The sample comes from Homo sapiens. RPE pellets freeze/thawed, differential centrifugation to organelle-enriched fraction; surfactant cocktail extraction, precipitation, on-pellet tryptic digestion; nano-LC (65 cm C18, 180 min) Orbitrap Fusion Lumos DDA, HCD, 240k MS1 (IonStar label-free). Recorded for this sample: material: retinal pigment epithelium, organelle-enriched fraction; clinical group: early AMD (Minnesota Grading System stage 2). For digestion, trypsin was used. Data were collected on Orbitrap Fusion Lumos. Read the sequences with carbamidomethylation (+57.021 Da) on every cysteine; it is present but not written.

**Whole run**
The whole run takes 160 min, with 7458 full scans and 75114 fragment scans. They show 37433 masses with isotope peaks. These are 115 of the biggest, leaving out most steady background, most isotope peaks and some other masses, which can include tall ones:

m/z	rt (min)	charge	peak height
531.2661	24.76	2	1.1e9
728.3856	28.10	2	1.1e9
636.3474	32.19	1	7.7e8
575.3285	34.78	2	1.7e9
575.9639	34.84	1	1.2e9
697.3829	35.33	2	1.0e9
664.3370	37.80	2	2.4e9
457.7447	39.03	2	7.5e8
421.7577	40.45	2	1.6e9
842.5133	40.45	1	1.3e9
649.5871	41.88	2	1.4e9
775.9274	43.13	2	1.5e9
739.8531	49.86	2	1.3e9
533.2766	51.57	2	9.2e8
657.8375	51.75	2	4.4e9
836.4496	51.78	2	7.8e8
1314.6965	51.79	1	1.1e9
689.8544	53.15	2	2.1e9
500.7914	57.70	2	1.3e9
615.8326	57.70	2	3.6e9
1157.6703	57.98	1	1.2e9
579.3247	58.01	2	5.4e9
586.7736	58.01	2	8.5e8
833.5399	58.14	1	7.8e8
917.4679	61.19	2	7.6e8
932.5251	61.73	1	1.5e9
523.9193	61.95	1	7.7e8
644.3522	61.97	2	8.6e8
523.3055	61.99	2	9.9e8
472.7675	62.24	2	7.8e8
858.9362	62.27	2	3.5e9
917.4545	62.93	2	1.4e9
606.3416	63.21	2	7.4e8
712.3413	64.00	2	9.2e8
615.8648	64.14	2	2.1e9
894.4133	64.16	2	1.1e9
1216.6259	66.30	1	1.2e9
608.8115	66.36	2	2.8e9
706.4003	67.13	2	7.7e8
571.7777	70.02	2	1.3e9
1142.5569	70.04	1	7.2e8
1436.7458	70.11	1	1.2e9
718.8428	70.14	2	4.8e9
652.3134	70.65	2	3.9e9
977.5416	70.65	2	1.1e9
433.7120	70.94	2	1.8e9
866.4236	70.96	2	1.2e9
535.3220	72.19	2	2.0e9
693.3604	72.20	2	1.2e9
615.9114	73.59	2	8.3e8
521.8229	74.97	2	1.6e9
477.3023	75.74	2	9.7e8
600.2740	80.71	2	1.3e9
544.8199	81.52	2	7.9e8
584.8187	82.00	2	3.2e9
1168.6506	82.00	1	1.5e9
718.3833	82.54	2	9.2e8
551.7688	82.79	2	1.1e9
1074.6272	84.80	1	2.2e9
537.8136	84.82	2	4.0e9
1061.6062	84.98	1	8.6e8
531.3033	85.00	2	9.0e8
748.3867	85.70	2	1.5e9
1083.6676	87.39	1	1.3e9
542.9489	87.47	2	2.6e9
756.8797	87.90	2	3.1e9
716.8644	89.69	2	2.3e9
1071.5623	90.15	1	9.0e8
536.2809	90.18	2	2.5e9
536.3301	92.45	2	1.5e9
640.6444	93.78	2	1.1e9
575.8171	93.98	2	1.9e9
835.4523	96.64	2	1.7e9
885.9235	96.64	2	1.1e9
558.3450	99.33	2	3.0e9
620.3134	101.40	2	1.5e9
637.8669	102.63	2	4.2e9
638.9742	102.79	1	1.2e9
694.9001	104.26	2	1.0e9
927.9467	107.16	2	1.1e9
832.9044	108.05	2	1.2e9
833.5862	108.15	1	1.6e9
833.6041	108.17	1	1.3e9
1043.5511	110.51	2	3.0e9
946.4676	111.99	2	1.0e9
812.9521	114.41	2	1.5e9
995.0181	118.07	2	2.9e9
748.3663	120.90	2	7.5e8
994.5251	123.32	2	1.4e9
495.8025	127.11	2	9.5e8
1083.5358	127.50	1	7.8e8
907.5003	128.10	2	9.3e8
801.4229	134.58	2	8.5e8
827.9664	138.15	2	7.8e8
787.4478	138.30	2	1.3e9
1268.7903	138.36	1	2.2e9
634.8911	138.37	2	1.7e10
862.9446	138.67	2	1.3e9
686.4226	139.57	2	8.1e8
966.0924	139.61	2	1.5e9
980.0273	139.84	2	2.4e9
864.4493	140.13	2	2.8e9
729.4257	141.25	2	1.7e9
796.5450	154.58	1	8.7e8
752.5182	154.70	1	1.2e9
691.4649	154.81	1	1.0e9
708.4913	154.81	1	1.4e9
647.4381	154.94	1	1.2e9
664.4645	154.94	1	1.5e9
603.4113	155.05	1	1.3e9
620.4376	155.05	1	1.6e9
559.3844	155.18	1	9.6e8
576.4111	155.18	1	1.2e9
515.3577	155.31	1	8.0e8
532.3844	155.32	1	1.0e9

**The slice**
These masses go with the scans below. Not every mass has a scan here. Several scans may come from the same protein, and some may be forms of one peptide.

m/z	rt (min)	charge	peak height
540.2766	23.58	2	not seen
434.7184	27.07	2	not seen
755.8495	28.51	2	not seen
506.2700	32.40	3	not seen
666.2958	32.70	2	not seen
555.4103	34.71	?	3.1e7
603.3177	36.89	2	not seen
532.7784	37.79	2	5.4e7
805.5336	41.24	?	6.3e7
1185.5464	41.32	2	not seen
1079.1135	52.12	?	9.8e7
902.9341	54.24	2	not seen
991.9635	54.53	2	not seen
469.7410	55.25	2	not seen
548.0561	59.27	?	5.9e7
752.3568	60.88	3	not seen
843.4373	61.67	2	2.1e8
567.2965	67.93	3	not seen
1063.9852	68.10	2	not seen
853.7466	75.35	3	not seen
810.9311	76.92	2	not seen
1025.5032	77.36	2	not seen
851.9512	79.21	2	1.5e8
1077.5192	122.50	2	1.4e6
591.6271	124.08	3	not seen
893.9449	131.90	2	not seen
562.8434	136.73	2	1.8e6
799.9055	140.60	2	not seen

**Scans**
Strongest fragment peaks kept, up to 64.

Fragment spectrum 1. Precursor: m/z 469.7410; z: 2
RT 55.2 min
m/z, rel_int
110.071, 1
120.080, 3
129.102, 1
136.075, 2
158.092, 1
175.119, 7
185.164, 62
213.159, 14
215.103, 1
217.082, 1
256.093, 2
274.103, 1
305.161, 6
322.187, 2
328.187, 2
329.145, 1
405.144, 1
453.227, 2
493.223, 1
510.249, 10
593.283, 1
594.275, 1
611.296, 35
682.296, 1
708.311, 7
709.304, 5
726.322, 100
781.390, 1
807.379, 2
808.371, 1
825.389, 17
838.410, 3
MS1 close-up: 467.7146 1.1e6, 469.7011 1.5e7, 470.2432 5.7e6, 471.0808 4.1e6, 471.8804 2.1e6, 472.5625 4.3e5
Leading candidate: LVDTGMFR (99%)
Source protein: Retinol dehydrogenase 10 (RDH10, Q8IZV5)
Matched peaks: imm. F 120.08 | y_1-NH3 158.09 | y_1 175.12 | a_2 185.16 | b_2 213.16 | int VD 215.10 | int DT 217.08 | int DTG-H2O 256.09 | int DTG 274.10 | y_2-NH3 305.16 | y_2 322.19 | b_3 328.19 | int DTGM 405.14 | y_3 453.23 | y_4-NH3 493.22 | y_4 510.25 | y_5-H2O 593.28 | y_5-NH3 594.28 | y_5 611.30 | y_6-H2O 708.31 | y_6 726.32 | y_7-H2O 807.38 | y_7-NH3 808.37 | y_7 825.39

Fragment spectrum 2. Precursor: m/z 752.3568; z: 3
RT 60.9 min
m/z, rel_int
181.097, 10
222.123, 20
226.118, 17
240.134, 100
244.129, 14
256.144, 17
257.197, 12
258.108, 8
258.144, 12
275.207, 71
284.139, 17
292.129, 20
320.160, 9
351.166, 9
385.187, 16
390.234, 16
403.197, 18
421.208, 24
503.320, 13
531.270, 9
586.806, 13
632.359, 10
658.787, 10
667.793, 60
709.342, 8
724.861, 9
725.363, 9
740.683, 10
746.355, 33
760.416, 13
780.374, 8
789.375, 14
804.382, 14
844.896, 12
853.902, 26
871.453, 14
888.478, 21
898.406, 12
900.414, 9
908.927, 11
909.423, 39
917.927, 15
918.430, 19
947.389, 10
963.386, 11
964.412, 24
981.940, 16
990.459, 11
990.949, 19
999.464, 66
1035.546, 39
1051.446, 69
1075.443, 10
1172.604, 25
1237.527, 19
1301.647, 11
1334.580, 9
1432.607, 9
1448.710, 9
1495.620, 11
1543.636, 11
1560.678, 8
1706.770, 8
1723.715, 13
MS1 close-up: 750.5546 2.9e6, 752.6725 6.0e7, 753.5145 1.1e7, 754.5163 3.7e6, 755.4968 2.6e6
Leading candidate: EKYQEEFEHFQQELDKK (99%)
Source protein: Protein ERGIC-53 (LMAN1, P49257)
Matched peaks: b_2-H2O 240.13 | int DK 244.13 | y_2-H2O 257.20 | int QE 258.11 | b_2 258.14 | y_2 275.21 | int YQ 292.13 | y_3 390.23 | b_3-H2O 403.20 | b_3 421.21 | y_4 503.32 | y_9 2+ 586.81 | y_5 632.36 | y_16 3+ 709.34 | y_11 2+ 724.86 | y_11 2+ isotope 725.36 | precursor-H2O 3+ 746.36 | y_6 760.42 | y_12-H2O 2+ 780.37 | y_12 2+ 789.38 | y_13-H2O 2+ 844.90 | y_13 2+ 853.90 | y_7-NH3 871.45 | y_7 888.48 | y_14-H2O 2+ 908.93 | y_14-NH3 2+ 909.42 | y_14 2+ 917.93 | y_14 2+ isotope 918.43 | y_15-H2O 2+ 990.46 | y_15 2+ 999.46 | y_8 1035.55 | y_9 1172.60 | y_10 1301.65 | y_11 1448.71
Probable co-eluting peptide: GLPWSCSADEVQR, 2+, precursor 752.84. Ions: y_7 804.38 | y_8 964.41 | y_9 1051.45 | y_10 1237.53 | y_11 1334.58

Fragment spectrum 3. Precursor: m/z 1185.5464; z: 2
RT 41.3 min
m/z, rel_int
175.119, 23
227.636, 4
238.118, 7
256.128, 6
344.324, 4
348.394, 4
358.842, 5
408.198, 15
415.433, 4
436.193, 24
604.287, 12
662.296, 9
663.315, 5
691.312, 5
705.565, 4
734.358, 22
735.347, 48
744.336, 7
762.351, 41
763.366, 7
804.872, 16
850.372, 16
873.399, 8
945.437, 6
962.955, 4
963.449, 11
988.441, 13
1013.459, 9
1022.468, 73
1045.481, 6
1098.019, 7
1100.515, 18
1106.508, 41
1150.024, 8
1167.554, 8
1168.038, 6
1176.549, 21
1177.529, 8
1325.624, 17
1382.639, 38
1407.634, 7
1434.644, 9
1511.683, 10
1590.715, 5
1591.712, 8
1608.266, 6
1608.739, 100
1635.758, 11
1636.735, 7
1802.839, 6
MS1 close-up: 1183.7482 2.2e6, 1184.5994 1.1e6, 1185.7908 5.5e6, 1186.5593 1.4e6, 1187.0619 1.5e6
Leading candidate: ASPAPGSGHPEGPGAHLDMNSLDR (99%)
Source protein: Mitochondrial import receptor subunit TOM70 (TOMM70, O94826)
Matched peaks: y_1 175.12 | b_3-H2O 238.12 | b_3 256.13 | int PGSGH 436.19 | y_12 2+ 663.32 | a_9 734.36 | y_6 735.35 | b_9-H2O 744.34 | b_9 762.35 | y_15 2+ 804.87 | y_7 850.37 | y_16 2+ 873.40 | y_18 2+ 945.44 | y_8 963.45 | b_11 988.44 | y_20-H2O 2+ 1013.46 | y_20 2+ 1022.47 | b_12 1045.48 | y_9 1100.52 | y_22 2+ 1106.51 | y_23 2+ 1150.02 | precursor-H2O 2+ 1176.55 | y_12 1325.62 | y_13 1382.64 | b_16 1407.63 | y_14 1511.68 | y_15-H2O 1590.72 | y_15-NH3 1591.71 | y_15 1608.74 | b_18 1635.76 | y_17 1802.84

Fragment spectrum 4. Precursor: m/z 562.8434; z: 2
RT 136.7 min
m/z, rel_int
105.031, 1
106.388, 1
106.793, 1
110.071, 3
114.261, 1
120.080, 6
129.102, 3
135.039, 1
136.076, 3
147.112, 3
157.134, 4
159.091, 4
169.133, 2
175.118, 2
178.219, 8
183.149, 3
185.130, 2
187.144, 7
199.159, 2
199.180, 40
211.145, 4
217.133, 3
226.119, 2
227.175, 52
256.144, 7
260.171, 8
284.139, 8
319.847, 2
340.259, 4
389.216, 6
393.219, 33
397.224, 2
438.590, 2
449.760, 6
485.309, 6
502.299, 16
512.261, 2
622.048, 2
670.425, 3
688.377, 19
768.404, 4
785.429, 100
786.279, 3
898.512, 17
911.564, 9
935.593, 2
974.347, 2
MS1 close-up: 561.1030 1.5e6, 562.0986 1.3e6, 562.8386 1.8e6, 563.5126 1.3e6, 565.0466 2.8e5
Leading candidate: LLLPWLE(me)AR (45%) or LLLPWLEAR(me) (30%)
Source protein: Clathrin heavy chain 1 (CLTC, Q00610), if the peptide is right
Matched peaks, taking the likeliest candidate: imm. W 159.09 | y_1 175.12 | int LP-CO 183.15 | a_2 199.18 | int LP 211.15 | b_2 227.18 | int PW-CO 256.14 | int PW 284.14 | b_3 340.26 | y_3 389.22 | y_6 2+ 393.22 | int LPW 397.22 | y_7 2+ 449.76 | y_4 502.30 | y_5 688.38 | y_6-NH3 768.40 | y_6 785.43 | y_7 898.51

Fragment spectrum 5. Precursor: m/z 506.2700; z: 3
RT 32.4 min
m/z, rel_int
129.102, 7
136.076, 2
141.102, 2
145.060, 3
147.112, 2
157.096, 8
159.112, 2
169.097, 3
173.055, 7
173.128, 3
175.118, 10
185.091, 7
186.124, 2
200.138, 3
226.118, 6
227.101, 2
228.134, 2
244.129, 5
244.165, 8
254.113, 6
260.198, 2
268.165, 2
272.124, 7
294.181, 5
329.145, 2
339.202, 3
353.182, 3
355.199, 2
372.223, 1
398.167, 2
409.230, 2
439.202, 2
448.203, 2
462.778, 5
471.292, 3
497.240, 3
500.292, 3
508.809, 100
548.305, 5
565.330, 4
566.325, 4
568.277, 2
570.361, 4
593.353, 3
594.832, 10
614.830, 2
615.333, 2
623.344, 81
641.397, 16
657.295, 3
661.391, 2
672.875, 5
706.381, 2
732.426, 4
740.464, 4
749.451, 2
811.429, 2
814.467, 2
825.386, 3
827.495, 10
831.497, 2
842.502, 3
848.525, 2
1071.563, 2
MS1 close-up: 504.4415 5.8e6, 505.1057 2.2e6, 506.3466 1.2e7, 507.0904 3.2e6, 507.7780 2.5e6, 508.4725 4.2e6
Leading candidate: DGVGGDPAVALPHRR (99%)
Source protein: Protein ERGIC-53 (LMAN1, P49257)
Matched peaks: int GV-CO 129.10 | int PA-CO 141.10 | a_2 145.06 | int GV 157.10 | int PA 169.10 | b_2 173.06 | y_1 175.12 | a_3 244.13 | b_3-H2O 254.11 | int PAV 268.17 | b_3 272.12 | b_4 329.15 | int PAVA 339.20 | y_9-NH3 2+ 500.29 | y_9 2+ 508.81 | y_4-NH3 548.31 | y_4 565.33 | y_10 2+ 566.33 | y_11 2+ 594.83 | y_12-NH3 2+ 614.83 | y_12-NH3 2+ isotope 615.33 | y_12 2+ 623.34 | y_5-NH3 661.39 | y_13 2+ 672.88 | y_6-NH3 732.43 | y_6 749.45 | y_7-NH3 831.50 | y_7 848.53

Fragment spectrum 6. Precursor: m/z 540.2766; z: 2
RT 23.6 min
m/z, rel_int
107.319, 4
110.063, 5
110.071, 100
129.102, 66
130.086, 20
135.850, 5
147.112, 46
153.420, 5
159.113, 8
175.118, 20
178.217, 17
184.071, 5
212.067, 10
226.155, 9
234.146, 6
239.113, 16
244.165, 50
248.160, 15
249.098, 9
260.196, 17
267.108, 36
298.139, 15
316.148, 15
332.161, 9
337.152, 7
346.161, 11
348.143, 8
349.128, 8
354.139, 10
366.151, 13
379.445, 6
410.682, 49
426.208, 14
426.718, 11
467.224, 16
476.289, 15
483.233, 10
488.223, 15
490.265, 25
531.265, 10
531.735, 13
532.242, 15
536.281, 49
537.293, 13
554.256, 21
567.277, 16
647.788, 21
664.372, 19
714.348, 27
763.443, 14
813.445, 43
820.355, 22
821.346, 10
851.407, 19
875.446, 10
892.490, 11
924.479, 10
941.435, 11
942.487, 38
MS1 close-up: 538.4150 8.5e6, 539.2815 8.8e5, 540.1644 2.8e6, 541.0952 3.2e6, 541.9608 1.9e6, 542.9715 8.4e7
Leading candidate: HESLSHELK (99%)
Source protein: Retinol dehydrogenase 10 (RDH10, Q8IZV5)
Matched peaks: imm. H 110.07 | y_1-H2O 129.10 | y_1-NH3 130.09 | y_1 147.11 | a_2 239.11 | b_2-H2O 249.10 | y_2 260.20 | b_2 267.11 | b_6-H2O 2+ 337.15 | b_6 2+ 346.16 | b_3 354.14 | b_7 2+ 410.68 | b_4 467.22 | b_5 554.26 | y_7 813.45 | b_7 820.36 | y_8-H2O 924.48 | y_8 942.49

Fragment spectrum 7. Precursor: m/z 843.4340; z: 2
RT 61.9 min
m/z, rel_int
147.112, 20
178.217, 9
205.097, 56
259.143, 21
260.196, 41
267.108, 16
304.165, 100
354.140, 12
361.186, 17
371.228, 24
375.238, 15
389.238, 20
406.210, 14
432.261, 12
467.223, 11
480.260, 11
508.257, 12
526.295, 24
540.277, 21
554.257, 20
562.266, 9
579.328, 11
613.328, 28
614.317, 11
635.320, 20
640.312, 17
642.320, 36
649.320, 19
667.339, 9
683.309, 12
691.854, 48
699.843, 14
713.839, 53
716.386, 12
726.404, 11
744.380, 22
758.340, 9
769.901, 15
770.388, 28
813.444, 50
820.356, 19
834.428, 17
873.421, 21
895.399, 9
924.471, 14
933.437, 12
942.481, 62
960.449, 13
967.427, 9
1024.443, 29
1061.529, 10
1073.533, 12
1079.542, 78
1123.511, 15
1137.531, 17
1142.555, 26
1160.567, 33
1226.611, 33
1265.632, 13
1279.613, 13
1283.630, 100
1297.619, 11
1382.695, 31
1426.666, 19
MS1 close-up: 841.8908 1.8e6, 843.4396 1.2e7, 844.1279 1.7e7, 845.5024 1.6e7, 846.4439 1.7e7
Compared with scan 6, the neutral mass is about 606.31 Da heavier. Shared peaks include scan 6's y_1, y_2, y_7 and y_8. Shifted by that mass, divided by the ion's charge: that scan's b_2 to 873.42 (b_8 here), b_3 to 960.45 (b_9 here), b_4 to 1073.53 (b_10 here), b_5 to 1160.57 (b_11 here), b_6 2+ to 649.32 (b_12 2+ here).
Leading candidate: FGVVGFHESLSHELK (99%)
Source protein: Retinol dehydrogenase 10 (RDH10, Q8IZV5)
Matched peaks: y_1 147.11 | b_2 205.10 | y_2 260.20 | int HE 267.11 | b_3 304.17 | int HES 354.14 | y_3-H2O 371.23 | y_3 389.24 | int HESL 467.22 | y_4 526.30 | y_9 2+ 540.28 | y_5 613.33 | b_12-H2O 2+ 640.31 | y_11 2+ 642.32 | b_12 2+ 649.32 | y_12 2+ 691.85 | b_13 2+ 713.84 | a_7 716.39 | y_6 726.40 | b_7 744.38 | y_14 2+ 769.90 | b_14 2+ 770.39 | y_7 813.44 | precursor-H2O 2+ 834.43 | b_8 873.42 | y_8-H2O 924.47 | y_8 942.48 | b_9 960.45 | y_9-H2O 1061.53 | b_10 1073.53 | y_9 1079.54 | b_11-H2O 1142.56 | b_11 1160.57 | y_10 1226.61 | y_11-H2O 1265.63 | b_12-H2O 1279.61 | y_11 1283.63 | b_12 1297.62 | y_12 1382.70 | b_13 1426.67

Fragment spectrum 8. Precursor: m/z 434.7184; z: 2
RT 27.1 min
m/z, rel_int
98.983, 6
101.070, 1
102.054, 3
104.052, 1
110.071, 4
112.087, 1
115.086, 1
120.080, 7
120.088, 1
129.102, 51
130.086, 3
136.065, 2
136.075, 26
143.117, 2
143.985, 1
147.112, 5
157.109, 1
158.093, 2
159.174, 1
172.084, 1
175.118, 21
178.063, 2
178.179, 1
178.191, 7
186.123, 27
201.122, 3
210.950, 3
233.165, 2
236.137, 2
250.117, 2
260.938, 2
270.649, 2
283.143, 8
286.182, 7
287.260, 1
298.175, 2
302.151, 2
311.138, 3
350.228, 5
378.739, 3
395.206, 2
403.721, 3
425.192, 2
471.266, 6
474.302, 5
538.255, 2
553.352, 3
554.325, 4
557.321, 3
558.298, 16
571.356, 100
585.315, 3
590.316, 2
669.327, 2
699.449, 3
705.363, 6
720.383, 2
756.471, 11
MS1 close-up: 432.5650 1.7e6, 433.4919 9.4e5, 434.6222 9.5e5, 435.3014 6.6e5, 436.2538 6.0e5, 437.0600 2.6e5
Leading candidate: YFSPQAR (90%)
Source protein: Protein-cysteine N-palmitoyltransferase HHAT (HHAT, Q5VTY9)
Matched peaks: imm. Q 101.07 | imm. R-NH3 112.09 | imm. F 120.08 | imm. Y 136.08 | y_1-H2O 157.11 | y_1-NH3 158.09 | y_1 175.12 | y_4 2+ 236.14 | y_5-H2O 2+ 270.65 | a_2 283.14 | b_2 311.14 | y_4 471.27 | y_5 558.30 | y_6 705.36
Probable co-eluting peptide: LGKPSLVR, 2+, precursor 435.28. Ions: y_4 474.30 | y_5 571.36 | y_6 699.45 | y_7 756.47

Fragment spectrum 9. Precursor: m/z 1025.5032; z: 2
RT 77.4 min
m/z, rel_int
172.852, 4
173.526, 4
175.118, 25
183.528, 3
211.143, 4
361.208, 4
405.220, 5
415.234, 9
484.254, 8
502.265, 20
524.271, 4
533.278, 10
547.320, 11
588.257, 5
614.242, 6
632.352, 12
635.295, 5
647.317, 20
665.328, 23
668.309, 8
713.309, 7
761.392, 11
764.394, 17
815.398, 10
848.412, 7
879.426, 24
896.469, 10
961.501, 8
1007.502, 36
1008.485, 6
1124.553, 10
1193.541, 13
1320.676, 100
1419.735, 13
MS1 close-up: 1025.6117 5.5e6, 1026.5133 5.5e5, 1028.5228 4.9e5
Leading candidate: AGDTREVPVYIGEDSTIAR isolated at M+1 (90%)
Source protein: Synemin (SYNM, O15061)
Matched peaks: y_1 175.12 | y_5 547.32 | y_8 848.41 | y_9 961.50 | y_10 1124.55 | y_12 1320.68 | y_13 1419.74

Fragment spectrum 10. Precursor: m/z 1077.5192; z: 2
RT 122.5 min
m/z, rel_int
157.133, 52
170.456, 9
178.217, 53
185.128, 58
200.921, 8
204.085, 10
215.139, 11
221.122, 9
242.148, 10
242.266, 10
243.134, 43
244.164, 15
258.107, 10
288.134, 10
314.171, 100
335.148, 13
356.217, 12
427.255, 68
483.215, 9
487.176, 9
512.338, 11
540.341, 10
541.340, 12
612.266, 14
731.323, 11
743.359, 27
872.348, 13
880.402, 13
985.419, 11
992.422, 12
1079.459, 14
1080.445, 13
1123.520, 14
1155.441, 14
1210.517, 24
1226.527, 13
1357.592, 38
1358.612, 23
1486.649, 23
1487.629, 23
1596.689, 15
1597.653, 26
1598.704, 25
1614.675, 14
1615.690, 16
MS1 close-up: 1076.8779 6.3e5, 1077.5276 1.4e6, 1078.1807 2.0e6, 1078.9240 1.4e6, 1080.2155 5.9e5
Leading candidate: AIELLQEFSDQHPENAAEI (99%)
Source protein: Signal recognition particle subunit SRP72 (SRP72, O76094)
Matched peaks: a_2 157.13 | b_2 185.13 | int LQ 242.15 | y_2-H2O 243.13 | int QE 258.11 | b_3 314.17 | int IEL 356.22 | b_4 427.26 | b_5 540.34 | int PENAAE 612.27 | y_7 743.36 | y_8 880.40 | y_10 1123.52 | y_11 1210.52 | y_12 1357.59 | y_13 1486.65 | y_14-H2O 1596.69 | y_14-NH3 1597.65 | y_14 1614.68 | y_14 isotope 1615.69

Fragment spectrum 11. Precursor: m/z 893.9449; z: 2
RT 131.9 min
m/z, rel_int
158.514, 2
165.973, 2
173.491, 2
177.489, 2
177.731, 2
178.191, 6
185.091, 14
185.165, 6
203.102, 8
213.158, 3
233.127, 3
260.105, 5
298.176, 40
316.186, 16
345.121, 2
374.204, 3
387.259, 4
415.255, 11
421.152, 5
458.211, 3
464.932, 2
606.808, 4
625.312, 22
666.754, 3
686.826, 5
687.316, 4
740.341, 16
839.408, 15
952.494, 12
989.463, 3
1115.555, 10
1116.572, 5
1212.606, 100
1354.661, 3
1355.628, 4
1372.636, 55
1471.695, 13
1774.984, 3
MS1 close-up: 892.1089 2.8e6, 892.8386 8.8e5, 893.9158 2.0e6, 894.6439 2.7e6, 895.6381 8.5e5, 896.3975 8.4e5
Leading candidate: TTLVCPYLVDTGMFR(me) (80%)
Source protein: Retinol dehydrogenase 10 (RDH10, Q8IZV5), if the peptide is right
Matched peaks: b_2-H2O 185.09 | int LV-CO 185.17 | b_2 203.10 | int LV 213.16 | int VC 260.11 | b_3-H2O 298.18 | b_3 316.19 | int PYL 374.20 | a_4 387.26 | b_4 415.26 | int CPY 421.15 | y_10 2+ 606.81 | y_5 625.31 | y_11 2+ 686.83 | y_6 740.34 | y_7 839.41 | y_8 952.49 | y_9 1115.56 | y_10 1212.61 | y_11 1372.64 | y_12 1471.70

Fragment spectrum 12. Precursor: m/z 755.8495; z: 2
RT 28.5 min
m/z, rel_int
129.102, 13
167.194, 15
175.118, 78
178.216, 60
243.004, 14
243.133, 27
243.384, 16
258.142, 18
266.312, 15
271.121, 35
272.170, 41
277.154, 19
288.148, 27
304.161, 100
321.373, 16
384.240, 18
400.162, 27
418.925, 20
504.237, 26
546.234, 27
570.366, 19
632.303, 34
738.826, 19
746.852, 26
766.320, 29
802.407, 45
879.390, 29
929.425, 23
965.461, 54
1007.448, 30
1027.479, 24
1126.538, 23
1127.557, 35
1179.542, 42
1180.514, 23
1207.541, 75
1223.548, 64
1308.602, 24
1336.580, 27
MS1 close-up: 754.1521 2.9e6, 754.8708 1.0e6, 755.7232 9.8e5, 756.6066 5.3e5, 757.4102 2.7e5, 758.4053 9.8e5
Leading candidate: MREEYGIQAEER (99%)
Source protein: Synemin (SYNM, O15061)
Matched peaks: y_1 175.12 | b_2-NH3 271.12 | b_2 288.15 | y_2 304.16 | b_3-NH3 400.16 | y_4 504.24 | b_4 546.23 | y_5 632.30 | precursor-H2O 2+ 746.85 | b_6 766.32 | y_7 802.41 | b_7 879.39 | y_8 965.46 | b_8 1007.45 | a_10 1179.54 | b_10 1207.54 | y_10 1223.55 | b_11 1336.58

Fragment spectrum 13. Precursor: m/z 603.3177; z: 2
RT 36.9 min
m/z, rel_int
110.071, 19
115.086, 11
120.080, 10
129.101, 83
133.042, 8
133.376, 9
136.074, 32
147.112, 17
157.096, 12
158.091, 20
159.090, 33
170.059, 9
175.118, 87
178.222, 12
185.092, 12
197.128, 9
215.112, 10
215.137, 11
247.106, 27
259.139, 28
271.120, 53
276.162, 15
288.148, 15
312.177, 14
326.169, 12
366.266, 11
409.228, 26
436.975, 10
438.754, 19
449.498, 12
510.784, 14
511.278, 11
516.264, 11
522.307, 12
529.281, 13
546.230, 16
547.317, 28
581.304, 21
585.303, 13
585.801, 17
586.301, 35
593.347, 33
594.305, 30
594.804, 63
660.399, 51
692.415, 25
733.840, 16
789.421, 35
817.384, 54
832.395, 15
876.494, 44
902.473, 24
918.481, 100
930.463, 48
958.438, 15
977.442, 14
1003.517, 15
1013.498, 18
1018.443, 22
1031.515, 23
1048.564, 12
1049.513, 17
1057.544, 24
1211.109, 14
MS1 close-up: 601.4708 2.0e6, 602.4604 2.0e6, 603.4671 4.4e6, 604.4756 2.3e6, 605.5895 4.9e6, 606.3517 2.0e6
Leading candidate: MREELSALTR (99%)
Source protein: Synemin (SYNM, O15061)
Matched peaks: y_1-NH3 158.09 | y_1 175.12 | int LT-H2O 197.13 | int LT 215.14 | y_2-NH3 259.14 | b_2-NH3 271.12 | y_2 276.16 | b_2 288.15 | b_9 2+ 516.26 | y_9-NH3 2+ 529.28 | b_4 546.23 | y_5 547.32 | precursor-H2O 2+ 594.31 | precursor-NH3 2+ 594.80 | y_6 660.40 | b_7 817.38 | a_8 902.47 | y_8 918.48 | b_8 930.46 | a_9 1003.52 | b_9-H2O 1013.50 | b_9 1031.52 | y_9-NH3 1057.54

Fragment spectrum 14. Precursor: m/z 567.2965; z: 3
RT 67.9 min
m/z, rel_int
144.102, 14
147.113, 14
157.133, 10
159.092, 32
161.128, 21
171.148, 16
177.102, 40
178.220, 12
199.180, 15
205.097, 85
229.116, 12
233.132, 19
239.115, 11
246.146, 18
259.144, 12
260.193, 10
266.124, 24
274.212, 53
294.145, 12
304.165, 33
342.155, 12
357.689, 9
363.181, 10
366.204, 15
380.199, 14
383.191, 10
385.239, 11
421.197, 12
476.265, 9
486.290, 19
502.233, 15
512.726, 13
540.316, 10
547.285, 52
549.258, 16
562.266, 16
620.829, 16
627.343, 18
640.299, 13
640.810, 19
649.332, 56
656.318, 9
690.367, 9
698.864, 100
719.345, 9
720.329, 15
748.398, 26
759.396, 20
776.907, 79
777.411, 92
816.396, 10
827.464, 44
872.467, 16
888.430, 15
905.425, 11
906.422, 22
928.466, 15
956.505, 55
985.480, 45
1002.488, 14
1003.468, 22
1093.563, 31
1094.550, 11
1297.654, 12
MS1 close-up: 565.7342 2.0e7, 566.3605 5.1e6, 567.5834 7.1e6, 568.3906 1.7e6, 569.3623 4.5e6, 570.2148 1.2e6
Leading candidate: FGVVGFHESLSHE(me)LK (45%) or FGVVGFHESLSHELK(me) (45%)
Source protein: Retinol dehydrogenase 10 (RDH10, Q8IZV5)
Matched peaks, taking the likeliest candidate: y_1 147.11 | a_2 177.10 | b_2 205.10 | y_2 260.19 | b_3 304.17 | int GFH 342.16 | y_3-H2O 385.24 | y_4 540.32 | y_9 2+ 547.29 | y_5 627.34 | y_11-NH3 2+ 640.81 | y_12 2+ 698.86 | y_13 2+ 748.40 | y_14 2+ 776.91 | y_14 2+ isotope 777.41 | y_7 827.46 | y_8 956.51 | y_9 1093.56

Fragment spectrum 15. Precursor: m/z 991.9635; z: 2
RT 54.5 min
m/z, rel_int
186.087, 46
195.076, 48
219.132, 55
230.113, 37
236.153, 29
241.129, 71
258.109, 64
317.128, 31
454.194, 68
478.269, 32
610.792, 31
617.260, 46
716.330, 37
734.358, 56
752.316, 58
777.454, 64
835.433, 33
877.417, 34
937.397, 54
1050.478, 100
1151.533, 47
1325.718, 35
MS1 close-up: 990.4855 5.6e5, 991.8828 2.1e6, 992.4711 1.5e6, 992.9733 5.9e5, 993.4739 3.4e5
Leading candidate: GAGMP(ox)GQHGQITQQELDTV (85%)
Source protein: Protein ERGIC-53 (LMAN1, P49257)
Matched peaks: b_3 186.09 | y_2 219.13 | b_4 317.13 | b_8 752.32 | b_10 937.40 | b_11 1050.48 | b_12 1151.53

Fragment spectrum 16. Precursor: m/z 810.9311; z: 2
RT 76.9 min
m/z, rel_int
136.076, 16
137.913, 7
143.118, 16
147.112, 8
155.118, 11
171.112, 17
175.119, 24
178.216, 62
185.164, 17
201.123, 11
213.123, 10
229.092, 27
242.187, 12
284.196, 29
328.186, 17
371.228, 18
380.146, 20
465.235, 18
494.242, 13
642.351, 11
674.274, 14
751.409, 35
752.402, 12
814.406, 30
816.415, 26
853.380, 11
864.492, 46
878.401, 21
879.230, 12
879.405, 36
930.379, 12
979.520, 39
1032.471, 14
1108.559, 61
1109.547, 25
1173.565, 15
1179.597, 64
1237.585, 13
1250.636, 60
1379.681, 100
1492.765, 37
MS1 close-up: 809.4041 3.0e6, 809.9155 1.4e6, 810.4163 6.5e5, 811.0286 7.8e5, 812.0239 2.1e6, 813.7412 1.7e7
Leading candidate: no peptide assigned

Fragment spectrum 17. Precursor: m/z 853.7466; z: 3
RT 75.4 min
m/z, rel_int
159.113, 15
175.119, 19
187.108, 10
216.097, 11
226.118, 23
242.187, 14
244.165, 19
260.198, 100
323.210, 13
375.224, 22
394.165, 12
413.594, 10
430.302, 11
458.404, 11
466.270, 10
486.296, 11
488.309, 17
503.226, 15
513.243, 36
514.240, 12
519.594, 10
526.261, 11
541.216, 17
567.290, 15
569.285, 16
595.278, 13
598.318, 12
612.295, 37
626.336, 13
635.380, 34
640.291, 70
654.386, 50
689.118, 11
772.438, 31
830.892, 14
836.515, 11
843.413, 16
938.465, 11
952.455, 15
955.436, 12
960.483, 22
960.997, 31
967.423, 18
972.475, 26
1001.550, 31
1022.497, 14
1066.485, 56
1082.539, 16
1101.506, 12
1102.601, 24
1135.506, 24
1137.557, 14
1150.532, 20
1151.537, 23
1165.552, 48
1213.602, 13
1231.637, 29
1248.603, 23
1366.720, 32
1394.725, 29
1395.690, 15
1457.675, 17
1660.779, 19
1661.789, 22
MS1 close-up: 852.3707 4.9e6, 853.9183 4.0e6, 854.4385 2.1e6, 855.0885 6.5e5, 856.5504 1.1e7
Leading candidate: VSGMQHPGSAGGVYETTQHFIDIK (99%)
Source protein: Protein ERGIC-53 (LMAN1, P49257)
Matched peaks: a_2 159.11 | b_2 187.11 | int GSA 216.10 | b_3-H2O 226.12 | y_2-H2O 242.19 | y_2 260.20 | y_3 375.22 | int YET 394.17 | y_4 488.31 | b_5 503.23 | int TQHF 514.24 | a_6 612.30 | y_5 635.38 | b_6 640.29 | y_6 772.44 | y_18 2+ 960.48 | y_8 1001.55 | b_12 1066.49 | y_9 1102.60 | a_13 1137.56 | b_22 2+ 1150.53 | b_13 1165.55 | y_10-H2O 1213.60 | y_10 1231.64 | b_15 1457.68

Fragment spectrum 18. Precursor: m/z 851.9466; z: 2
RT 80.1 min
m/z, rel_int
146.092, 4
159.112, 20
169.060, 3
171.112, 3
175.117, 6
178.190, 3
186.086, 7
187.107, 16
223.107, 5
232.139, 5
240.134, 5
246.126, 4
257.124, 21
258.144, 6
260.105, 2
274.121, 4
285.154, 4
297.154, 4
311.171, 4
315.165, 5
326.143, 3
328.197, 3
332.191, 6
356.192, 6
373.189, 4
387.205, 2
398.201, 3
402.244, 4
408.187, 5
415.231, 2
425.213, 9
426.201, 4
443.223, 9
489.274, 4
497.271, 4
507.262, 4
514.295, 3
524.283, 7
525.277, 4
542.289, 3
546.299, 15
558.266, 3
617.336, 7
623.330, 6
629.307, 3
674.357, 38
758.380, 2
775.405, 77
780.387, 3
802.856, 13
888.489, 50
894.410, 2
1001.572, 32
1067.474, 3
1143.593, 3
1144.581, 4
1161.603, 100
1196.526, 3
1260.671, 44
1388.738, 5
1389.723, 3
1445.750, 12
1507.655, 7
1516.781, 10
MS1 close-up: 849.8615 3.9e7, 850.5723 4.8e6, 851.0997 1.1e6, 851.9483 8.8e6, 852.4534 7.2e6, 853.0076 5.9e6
Leading candidate: SVAGQVCLITGAGSGLGR (99%)
Source protein: Retinol dehydrogenase 10 (RDH10, Q8IZV5)
Matched peaks: a_2 159.11 | int VA 171.11 | y_1 175.12 | int GQ 186.09 | b_2 187.11 | y_2 232.14 | b_3-H2O 240.13 | int CL-CO 246.13 | int AGQ 257.12 | b_3 258.14 | int VC 260.11 | int CL 274.12 | int GQV 285.15 | b_4-H2O 297.15 | b_4 315.17 | y_3-NH3 328.20 | int VAGQ 356.19 | int VCL 373.19 | int CLI 387.21 | y_4 402.24 | a_5 415.23 | b_5-H2O 425.21 | b_5-NH3 426.20 | b_5 443.22 | y_5 489.27 | a_6 514.30 | b_6-H2O 524.28 | b_6 542.29 | y_6 546.30 | y_7 617.34 | y_8 674.36 | y_9-NH3 758.38 | y_9 775.41 | y_10 888.49 | y_11 1001.57 | y_12-H2O 1143.59 | y_12-NH3 1144.58 | y_12 1161.60 | y_13 1260.67 | y_14 1388.74 | y_15 1445.75 | y_16 1516.78

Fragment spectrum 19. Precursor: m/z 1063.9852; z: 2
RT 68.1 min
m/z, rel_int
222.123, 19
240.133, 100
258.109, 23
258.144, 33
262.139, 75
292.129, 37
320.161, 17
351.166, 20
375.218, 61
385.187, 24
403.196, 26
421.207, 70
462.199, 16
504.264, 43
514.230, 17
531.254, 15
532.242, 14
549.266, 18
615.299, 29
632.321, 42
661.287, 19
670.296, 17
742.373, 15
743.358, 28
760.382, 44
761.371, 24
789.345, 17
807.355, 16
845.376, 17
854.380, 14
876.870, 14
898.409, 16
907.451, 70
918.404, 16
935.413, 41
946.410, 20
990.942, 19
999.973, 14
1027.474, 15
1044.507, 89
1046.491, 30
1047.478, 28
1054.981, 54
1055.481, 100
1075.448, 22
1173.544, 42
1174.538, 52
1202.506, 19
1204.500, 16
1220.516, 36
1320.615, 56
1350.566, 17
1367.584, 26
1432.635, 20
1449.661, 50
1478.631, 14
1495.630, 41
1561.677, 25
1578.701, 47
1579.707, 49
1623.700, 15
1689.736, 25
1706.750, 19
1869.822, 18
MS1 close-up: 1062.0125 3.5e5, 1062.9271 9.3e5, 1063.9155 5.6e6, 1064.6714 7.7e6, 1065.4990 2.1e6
Compared with scan 2, the neutral mass is about 128.09 Da lighter. The peaks in common include that scan's b_2 and b_3. Moved by the same mass: that scan's y_3 to 262.14 (y_2 here), y_4 to 375.22 (y_3 here), y_5 to 504.26 (y_4 here), y_6 to 632.32 (y_5 here), y_7 to 760.38 (y_6 here).
Leading candidate: EKYQEEFEHFQQELDK (99%)
Source protein: Protein ERGIC-53 (LMAN1, P49257)
Matched peaks: b_2-H2O 240.13 | int QE 258.11 | b_2 258.14 | y_2 262.14 | int YQ 292.13 | y_3 375.22 | b_3-H2O 403.20 | b_3 421.21 | y_4 504.26 | b_4-H2O 531.25 | b_4-NH3 532.24 | b_4 549.27 | y_5-NH3 615.30 | y_5 632.32 | b_5-NH3 661.29 | y_6-H2O 742.37 | y_6-NH3 743.36 | y_6 760.38 | b_6-H2O 789.35 | b_6 807.36 | y_13-NH3 2+ 845.38 | b_13 2+ 876.87 | y_7 907.45 | y_14 2+ 935.41 | b_15 2+ 990.94 | y_8-NH3 1027.47 | y_8 1044.51 | precursor-H2O 2+ 1054.98 | precursor-NH3 2+ 1055.48 | y_9 1173.54 | y_9 isotope 1174.54 | b_9-H2O 1202.51 | b_9 1220.52 | y_10 1320.62 | b_10-NH3 1350.57 | b_10 1367.58 | y_11-NH3 1432.64 | y_11 1449.66 | b_11-NH3 1478.63 | b_11 1495.63 | y_12-NH3 1561.68 | y_12 1578.70 | y_12 isotope 1579.71 | b_12 1623.70 | y_13-NH3 1689.74 | y_13 1706.75 | y_14 1869.82

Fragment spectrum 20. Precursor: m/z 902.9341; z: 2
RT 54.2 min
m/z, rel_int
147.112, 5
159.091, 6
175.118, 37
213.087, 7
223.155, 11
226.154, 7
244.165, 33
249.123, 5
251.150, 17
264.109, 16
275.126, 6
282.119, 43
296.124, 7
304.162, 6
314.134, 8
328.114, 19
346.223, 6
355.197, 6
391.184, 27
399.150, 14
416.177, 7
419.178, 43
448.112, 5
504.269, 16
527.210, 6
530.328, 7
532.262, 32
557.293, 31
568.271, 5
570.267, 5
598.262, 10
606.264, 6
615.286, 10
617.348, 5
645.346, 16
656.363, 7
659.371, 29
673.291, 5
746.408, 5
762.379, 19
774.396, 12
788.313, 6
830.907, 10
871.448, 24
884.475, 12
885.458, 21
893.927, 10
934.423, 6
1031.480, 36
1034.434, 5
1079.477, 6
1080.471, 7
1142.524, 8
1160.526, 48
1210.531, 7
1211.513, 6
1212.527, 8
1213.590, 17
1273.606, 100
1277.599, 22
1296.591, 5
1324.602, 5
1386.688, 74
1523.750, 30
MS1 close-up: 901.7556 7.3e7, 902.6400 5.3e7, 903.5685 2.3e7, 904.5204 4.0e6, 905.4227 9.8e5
Leading candidate: SGHHLLECPDELIER (99%)
Source protein: Retinol dehydrogenase 10 (RDH10, Q8IZV5)
Matched peaks: y_1 175.12 | int PD 213.09 | int HL-CO 223.16 | int HL 251.15 | b_3-H2O 264.11 | int HH 275.13 | b_3 282.12 | y_2 304.16 | a_4 391.18 | b_4 419.18 | a_5 504.27 | y_4 530.33 | b_5 532.26 | a_6 617.35 | b_6 645.35 | y_5 659.37 | y_12 2+ 762.38 | b_7 774.40 | y_13 2+ 830.91 | y_7 871.45 | precursor-H2O 2+ 893.93 | b_8 934.42 | b_9 1031.48 | y_9-H2O 1142.52 | y_9 1160.53 | y_10 1273.61 | y_11 1386.69 | y_12 1523.75

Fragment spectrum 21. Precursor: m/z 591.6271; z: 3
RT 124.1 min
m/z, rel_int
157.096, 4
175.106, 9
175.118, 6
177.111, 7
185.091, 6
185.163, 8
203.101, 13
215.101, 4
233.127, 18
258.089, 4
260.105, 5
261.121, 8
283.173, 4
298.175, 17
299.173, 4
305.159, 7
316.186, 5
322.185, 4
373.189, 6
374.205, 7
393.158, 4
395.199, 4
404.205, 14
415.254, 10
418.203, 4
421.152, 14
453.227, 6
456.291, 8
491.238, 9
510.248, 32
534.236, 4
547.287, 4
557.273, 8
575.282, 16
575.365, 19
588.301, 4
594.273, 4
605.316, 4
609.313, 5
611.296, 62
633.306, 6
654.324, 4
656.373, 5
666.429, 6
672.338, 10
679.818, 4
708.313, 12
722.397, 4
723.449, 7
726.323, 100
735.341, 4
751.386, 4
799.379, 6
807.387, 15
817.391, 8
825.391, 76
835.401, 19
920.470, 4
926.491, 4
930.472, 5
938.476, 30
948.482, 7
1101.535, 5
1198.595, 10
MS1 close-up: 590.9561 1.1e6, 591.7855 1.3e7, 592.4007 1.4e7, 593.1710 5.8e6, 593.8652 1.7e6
Relative to scan 1, the neutral mass is about 834.39 Da heavier. Recurring here: that scan's y_1, y_2, y_3, y_4, y_5, y_6 and y_7.
Leading candidate: TTLVCPYLVDTGMFR (99%)
Source protein: Retinol dehydrogenase 10 (RDH10, Q8IZV5)
Matched peaks: a_2 175.11 | y_1 175.12 | b_2-H2O 185.09 | b_2 203.10 | int VD 215.10 | int PY-CO 233.13 | int CP 258.09 | int VC 260.11 | int PY 261.12 | b_3-H2O 298.18 | y_2-NH3 305.16 | b_3 316.19 | y_2 322.19 | int LVC 373.19 | int PYL 374.21 | b_4 415.25 | int CPY 421.15 | y_3 453.23 | y_4 510.25 | int CPYL 534.24 | a_5 547.29 | b_5-H2O 557.27 | b_5 575.28 | int PYLVD 588.30 | y_5-NH3 594.27 | y_5 611.30 | b_6-H2O 654.32 | b_6 672.34 | y_11 2+ 679.82 | y_6-H2O 708.31 | y_6 726.32 | y_7-H2O 807.39 | b_7-H2O 817.39 | y_7 825.39 | b_7 835.40 | y_8-H2O 920.47 | b_8-H2O 930.47 | y_8 938.48 | b_8 948.48 | y_9 1101.54 | y_10 1198.60

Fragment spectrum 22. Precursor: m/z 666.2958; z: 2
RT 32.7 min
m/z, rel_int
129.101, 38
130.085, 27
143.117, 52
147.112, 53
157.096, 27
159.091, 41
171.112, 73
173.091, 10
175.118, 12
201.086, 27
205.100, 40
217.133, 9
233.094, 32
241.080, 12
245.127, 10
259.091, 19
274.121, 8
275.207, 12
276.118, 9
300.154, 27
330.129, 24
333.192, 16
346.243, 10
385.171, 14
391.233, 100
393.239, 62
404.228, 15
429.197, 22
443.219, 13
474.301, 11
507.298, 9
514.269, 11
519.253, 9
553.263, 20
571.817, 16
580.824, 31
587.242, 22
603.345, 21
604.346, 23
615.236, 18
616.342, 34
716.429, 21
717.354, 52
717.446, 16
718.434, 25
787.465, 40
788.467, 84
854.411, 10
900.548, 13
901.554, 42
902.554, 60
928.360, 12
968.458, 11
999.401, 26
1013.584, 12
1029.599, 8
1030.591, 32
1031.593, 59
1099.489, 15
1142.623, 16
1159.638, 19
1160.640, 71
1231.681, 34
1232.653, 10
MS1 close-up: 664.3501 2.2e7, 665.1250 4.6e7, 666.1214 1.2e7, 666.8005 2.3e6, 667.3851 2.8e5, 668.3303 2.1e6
Leading candidate: TMMNHPTDAWK (99%)
Source protein: Clathrin heavy chain 1 (CLTC, Q00610)
Matched peaks: y_1-H2O 129.10 | y_1-NH3 130.09 | y_1 147.11 | imm. W 159.09 | a_2 205.10 | b_2 233.09 | y_2 333.19 | int PTDA 385.17 | y_3 404.23 | y_4 519.25 | a_5 587.24 | b_5 615.24 | y_6 717.35 | y_7 854.41 | b_8 928.36 | y_8 968.46 | b_9 999.40 | y_9 1099.49

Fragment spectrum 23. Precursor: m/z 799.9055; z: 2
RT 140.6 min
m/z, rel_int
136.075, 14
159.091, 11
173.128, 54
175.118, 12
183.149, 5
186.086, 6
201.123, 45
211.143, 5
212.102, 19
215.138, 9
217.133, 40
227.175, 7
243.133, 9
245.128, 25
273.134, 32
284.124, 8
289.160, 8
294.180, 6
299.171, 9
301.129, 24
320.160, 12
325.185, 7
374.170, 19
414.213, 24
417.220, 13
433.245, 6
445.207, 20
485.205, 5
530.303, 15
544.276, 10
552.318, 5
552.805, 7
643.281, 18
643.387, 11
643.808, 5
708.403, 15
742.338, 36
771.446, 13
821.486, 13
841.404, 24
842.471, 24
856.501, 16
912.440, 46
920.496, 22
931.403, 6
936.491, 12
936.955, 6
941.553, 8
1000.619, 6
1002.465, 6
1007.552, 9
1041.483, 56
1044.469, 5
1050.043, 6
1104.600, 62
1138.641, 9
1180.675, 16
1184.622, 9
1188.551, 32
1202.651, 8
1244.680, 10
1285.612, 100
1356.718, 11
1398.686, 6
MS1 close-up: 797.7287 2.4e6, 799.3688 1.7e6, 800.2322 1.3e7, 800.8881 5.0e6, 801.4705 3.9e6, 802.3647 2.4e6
Leading candidate: SILPFEAVVCMYR(me) (30%)
Source protein: Retinol dehydrogenase 10 (RDH10, Q8IZV5), if the peptide is right
Matched peaks: imm. Y 136.08 | a_2 173.13 | b_2 201.12 | int PFE 374.17 | int PFEA 445.21 | int PFEAV 544.28 | y_5 742.34 | y_6 841.40 | y_7 912.44 | y_8 1041.48 | y_9 1188.55 | y_10 1285.61 | y_11 1398.69

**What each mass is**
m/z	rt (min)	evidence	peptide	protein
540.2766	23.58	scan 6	HESLSHELK	RDH10
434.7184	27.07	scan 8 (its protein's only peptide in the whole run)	YFSPQAR	HHAT (rests on one peptide)
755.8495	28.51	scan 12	MREEYGIQAEER	SYNM
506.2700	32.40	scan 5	DGVGGDPAVALPHRR	LMAN1
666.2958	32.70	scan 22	TMMNHPTDAWK	CLTC
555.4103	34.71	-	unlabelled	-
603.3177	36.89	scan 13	MREELSALTR	SYNM
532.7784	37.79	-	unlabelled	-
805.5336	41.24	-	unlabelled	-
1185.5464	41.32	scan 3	ASPAPGSGHPEGPGAHLDMNSLDR	TOMM70
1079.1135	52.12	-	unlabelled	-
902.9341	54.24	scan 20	SGHHLLECPDELIER	RDH10
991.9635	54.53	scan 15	GAGMP(ox)GQHGQITQQELDTV	LMAN1
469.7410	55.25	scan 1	LVDTGMFR	RDH10
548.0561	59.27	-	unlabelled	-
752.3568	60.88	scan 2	EKYQEEFEHFQQELDKK	LMAN1
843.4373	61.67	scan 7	FGVVGFHESLSHELK	RDH10
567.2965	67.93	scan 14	FGVVGFHESLSHE(me)LK (site uncertain)	RDH10
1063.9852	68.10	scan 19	EKYQEEFEHFQQELDK	LMAN1
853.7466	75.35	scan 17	VSGMQHPGSAGGVYETTQHFIDIK	LMAN1
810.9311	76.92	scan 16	unlabelled	-
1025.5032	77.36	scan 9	AGDTREVPVYIGEDSTIAR isolated at M+1	SYNM
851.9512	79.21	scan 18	SVAGQVCLITGAGSGLGR	RDH10
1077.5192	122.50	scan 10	AIELLQEFSDQHPENAAEI	SRP72
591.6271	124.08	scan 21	TTLVCPYLVDTGMFR	RDH10
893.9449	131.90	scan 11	TTLVCPYLVDTGMFR(me) (uncertain)	RDH10, if the peptide is right
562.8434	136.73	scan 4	LLLPWLE(me)AR (only a guess)	CLTC, if the peptide is right
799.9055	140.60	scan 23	SILPFEAVVCMYR(me) (only a guess)	RDH10, if the peptide is right

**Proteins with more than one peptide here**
- Scans 1, 6, 7, 14, 18, 20 and 21: 6 peptides of Retinol dehydrogenase 10 (RDH10, Q8IZV5). These scans cover residues 33-50, 150-164, 215-229 and 238-252 of its 341 residues. Scans 11 and 23 may belong here too.
- Scans 2, 5, 15, 17 and 19: 5 peptides of Protein ERGIC-53 (LMAN1, P49257). These scans cover residues 31-45, 287-303, 374-392 and 417-440 of its 510 residues.
- Scans 9, 12 and 13: 3 peptides of Synemin (SYNM, O15061). These scans cover residues 258-269, 451-469 and 964-973 of its 1565 residues.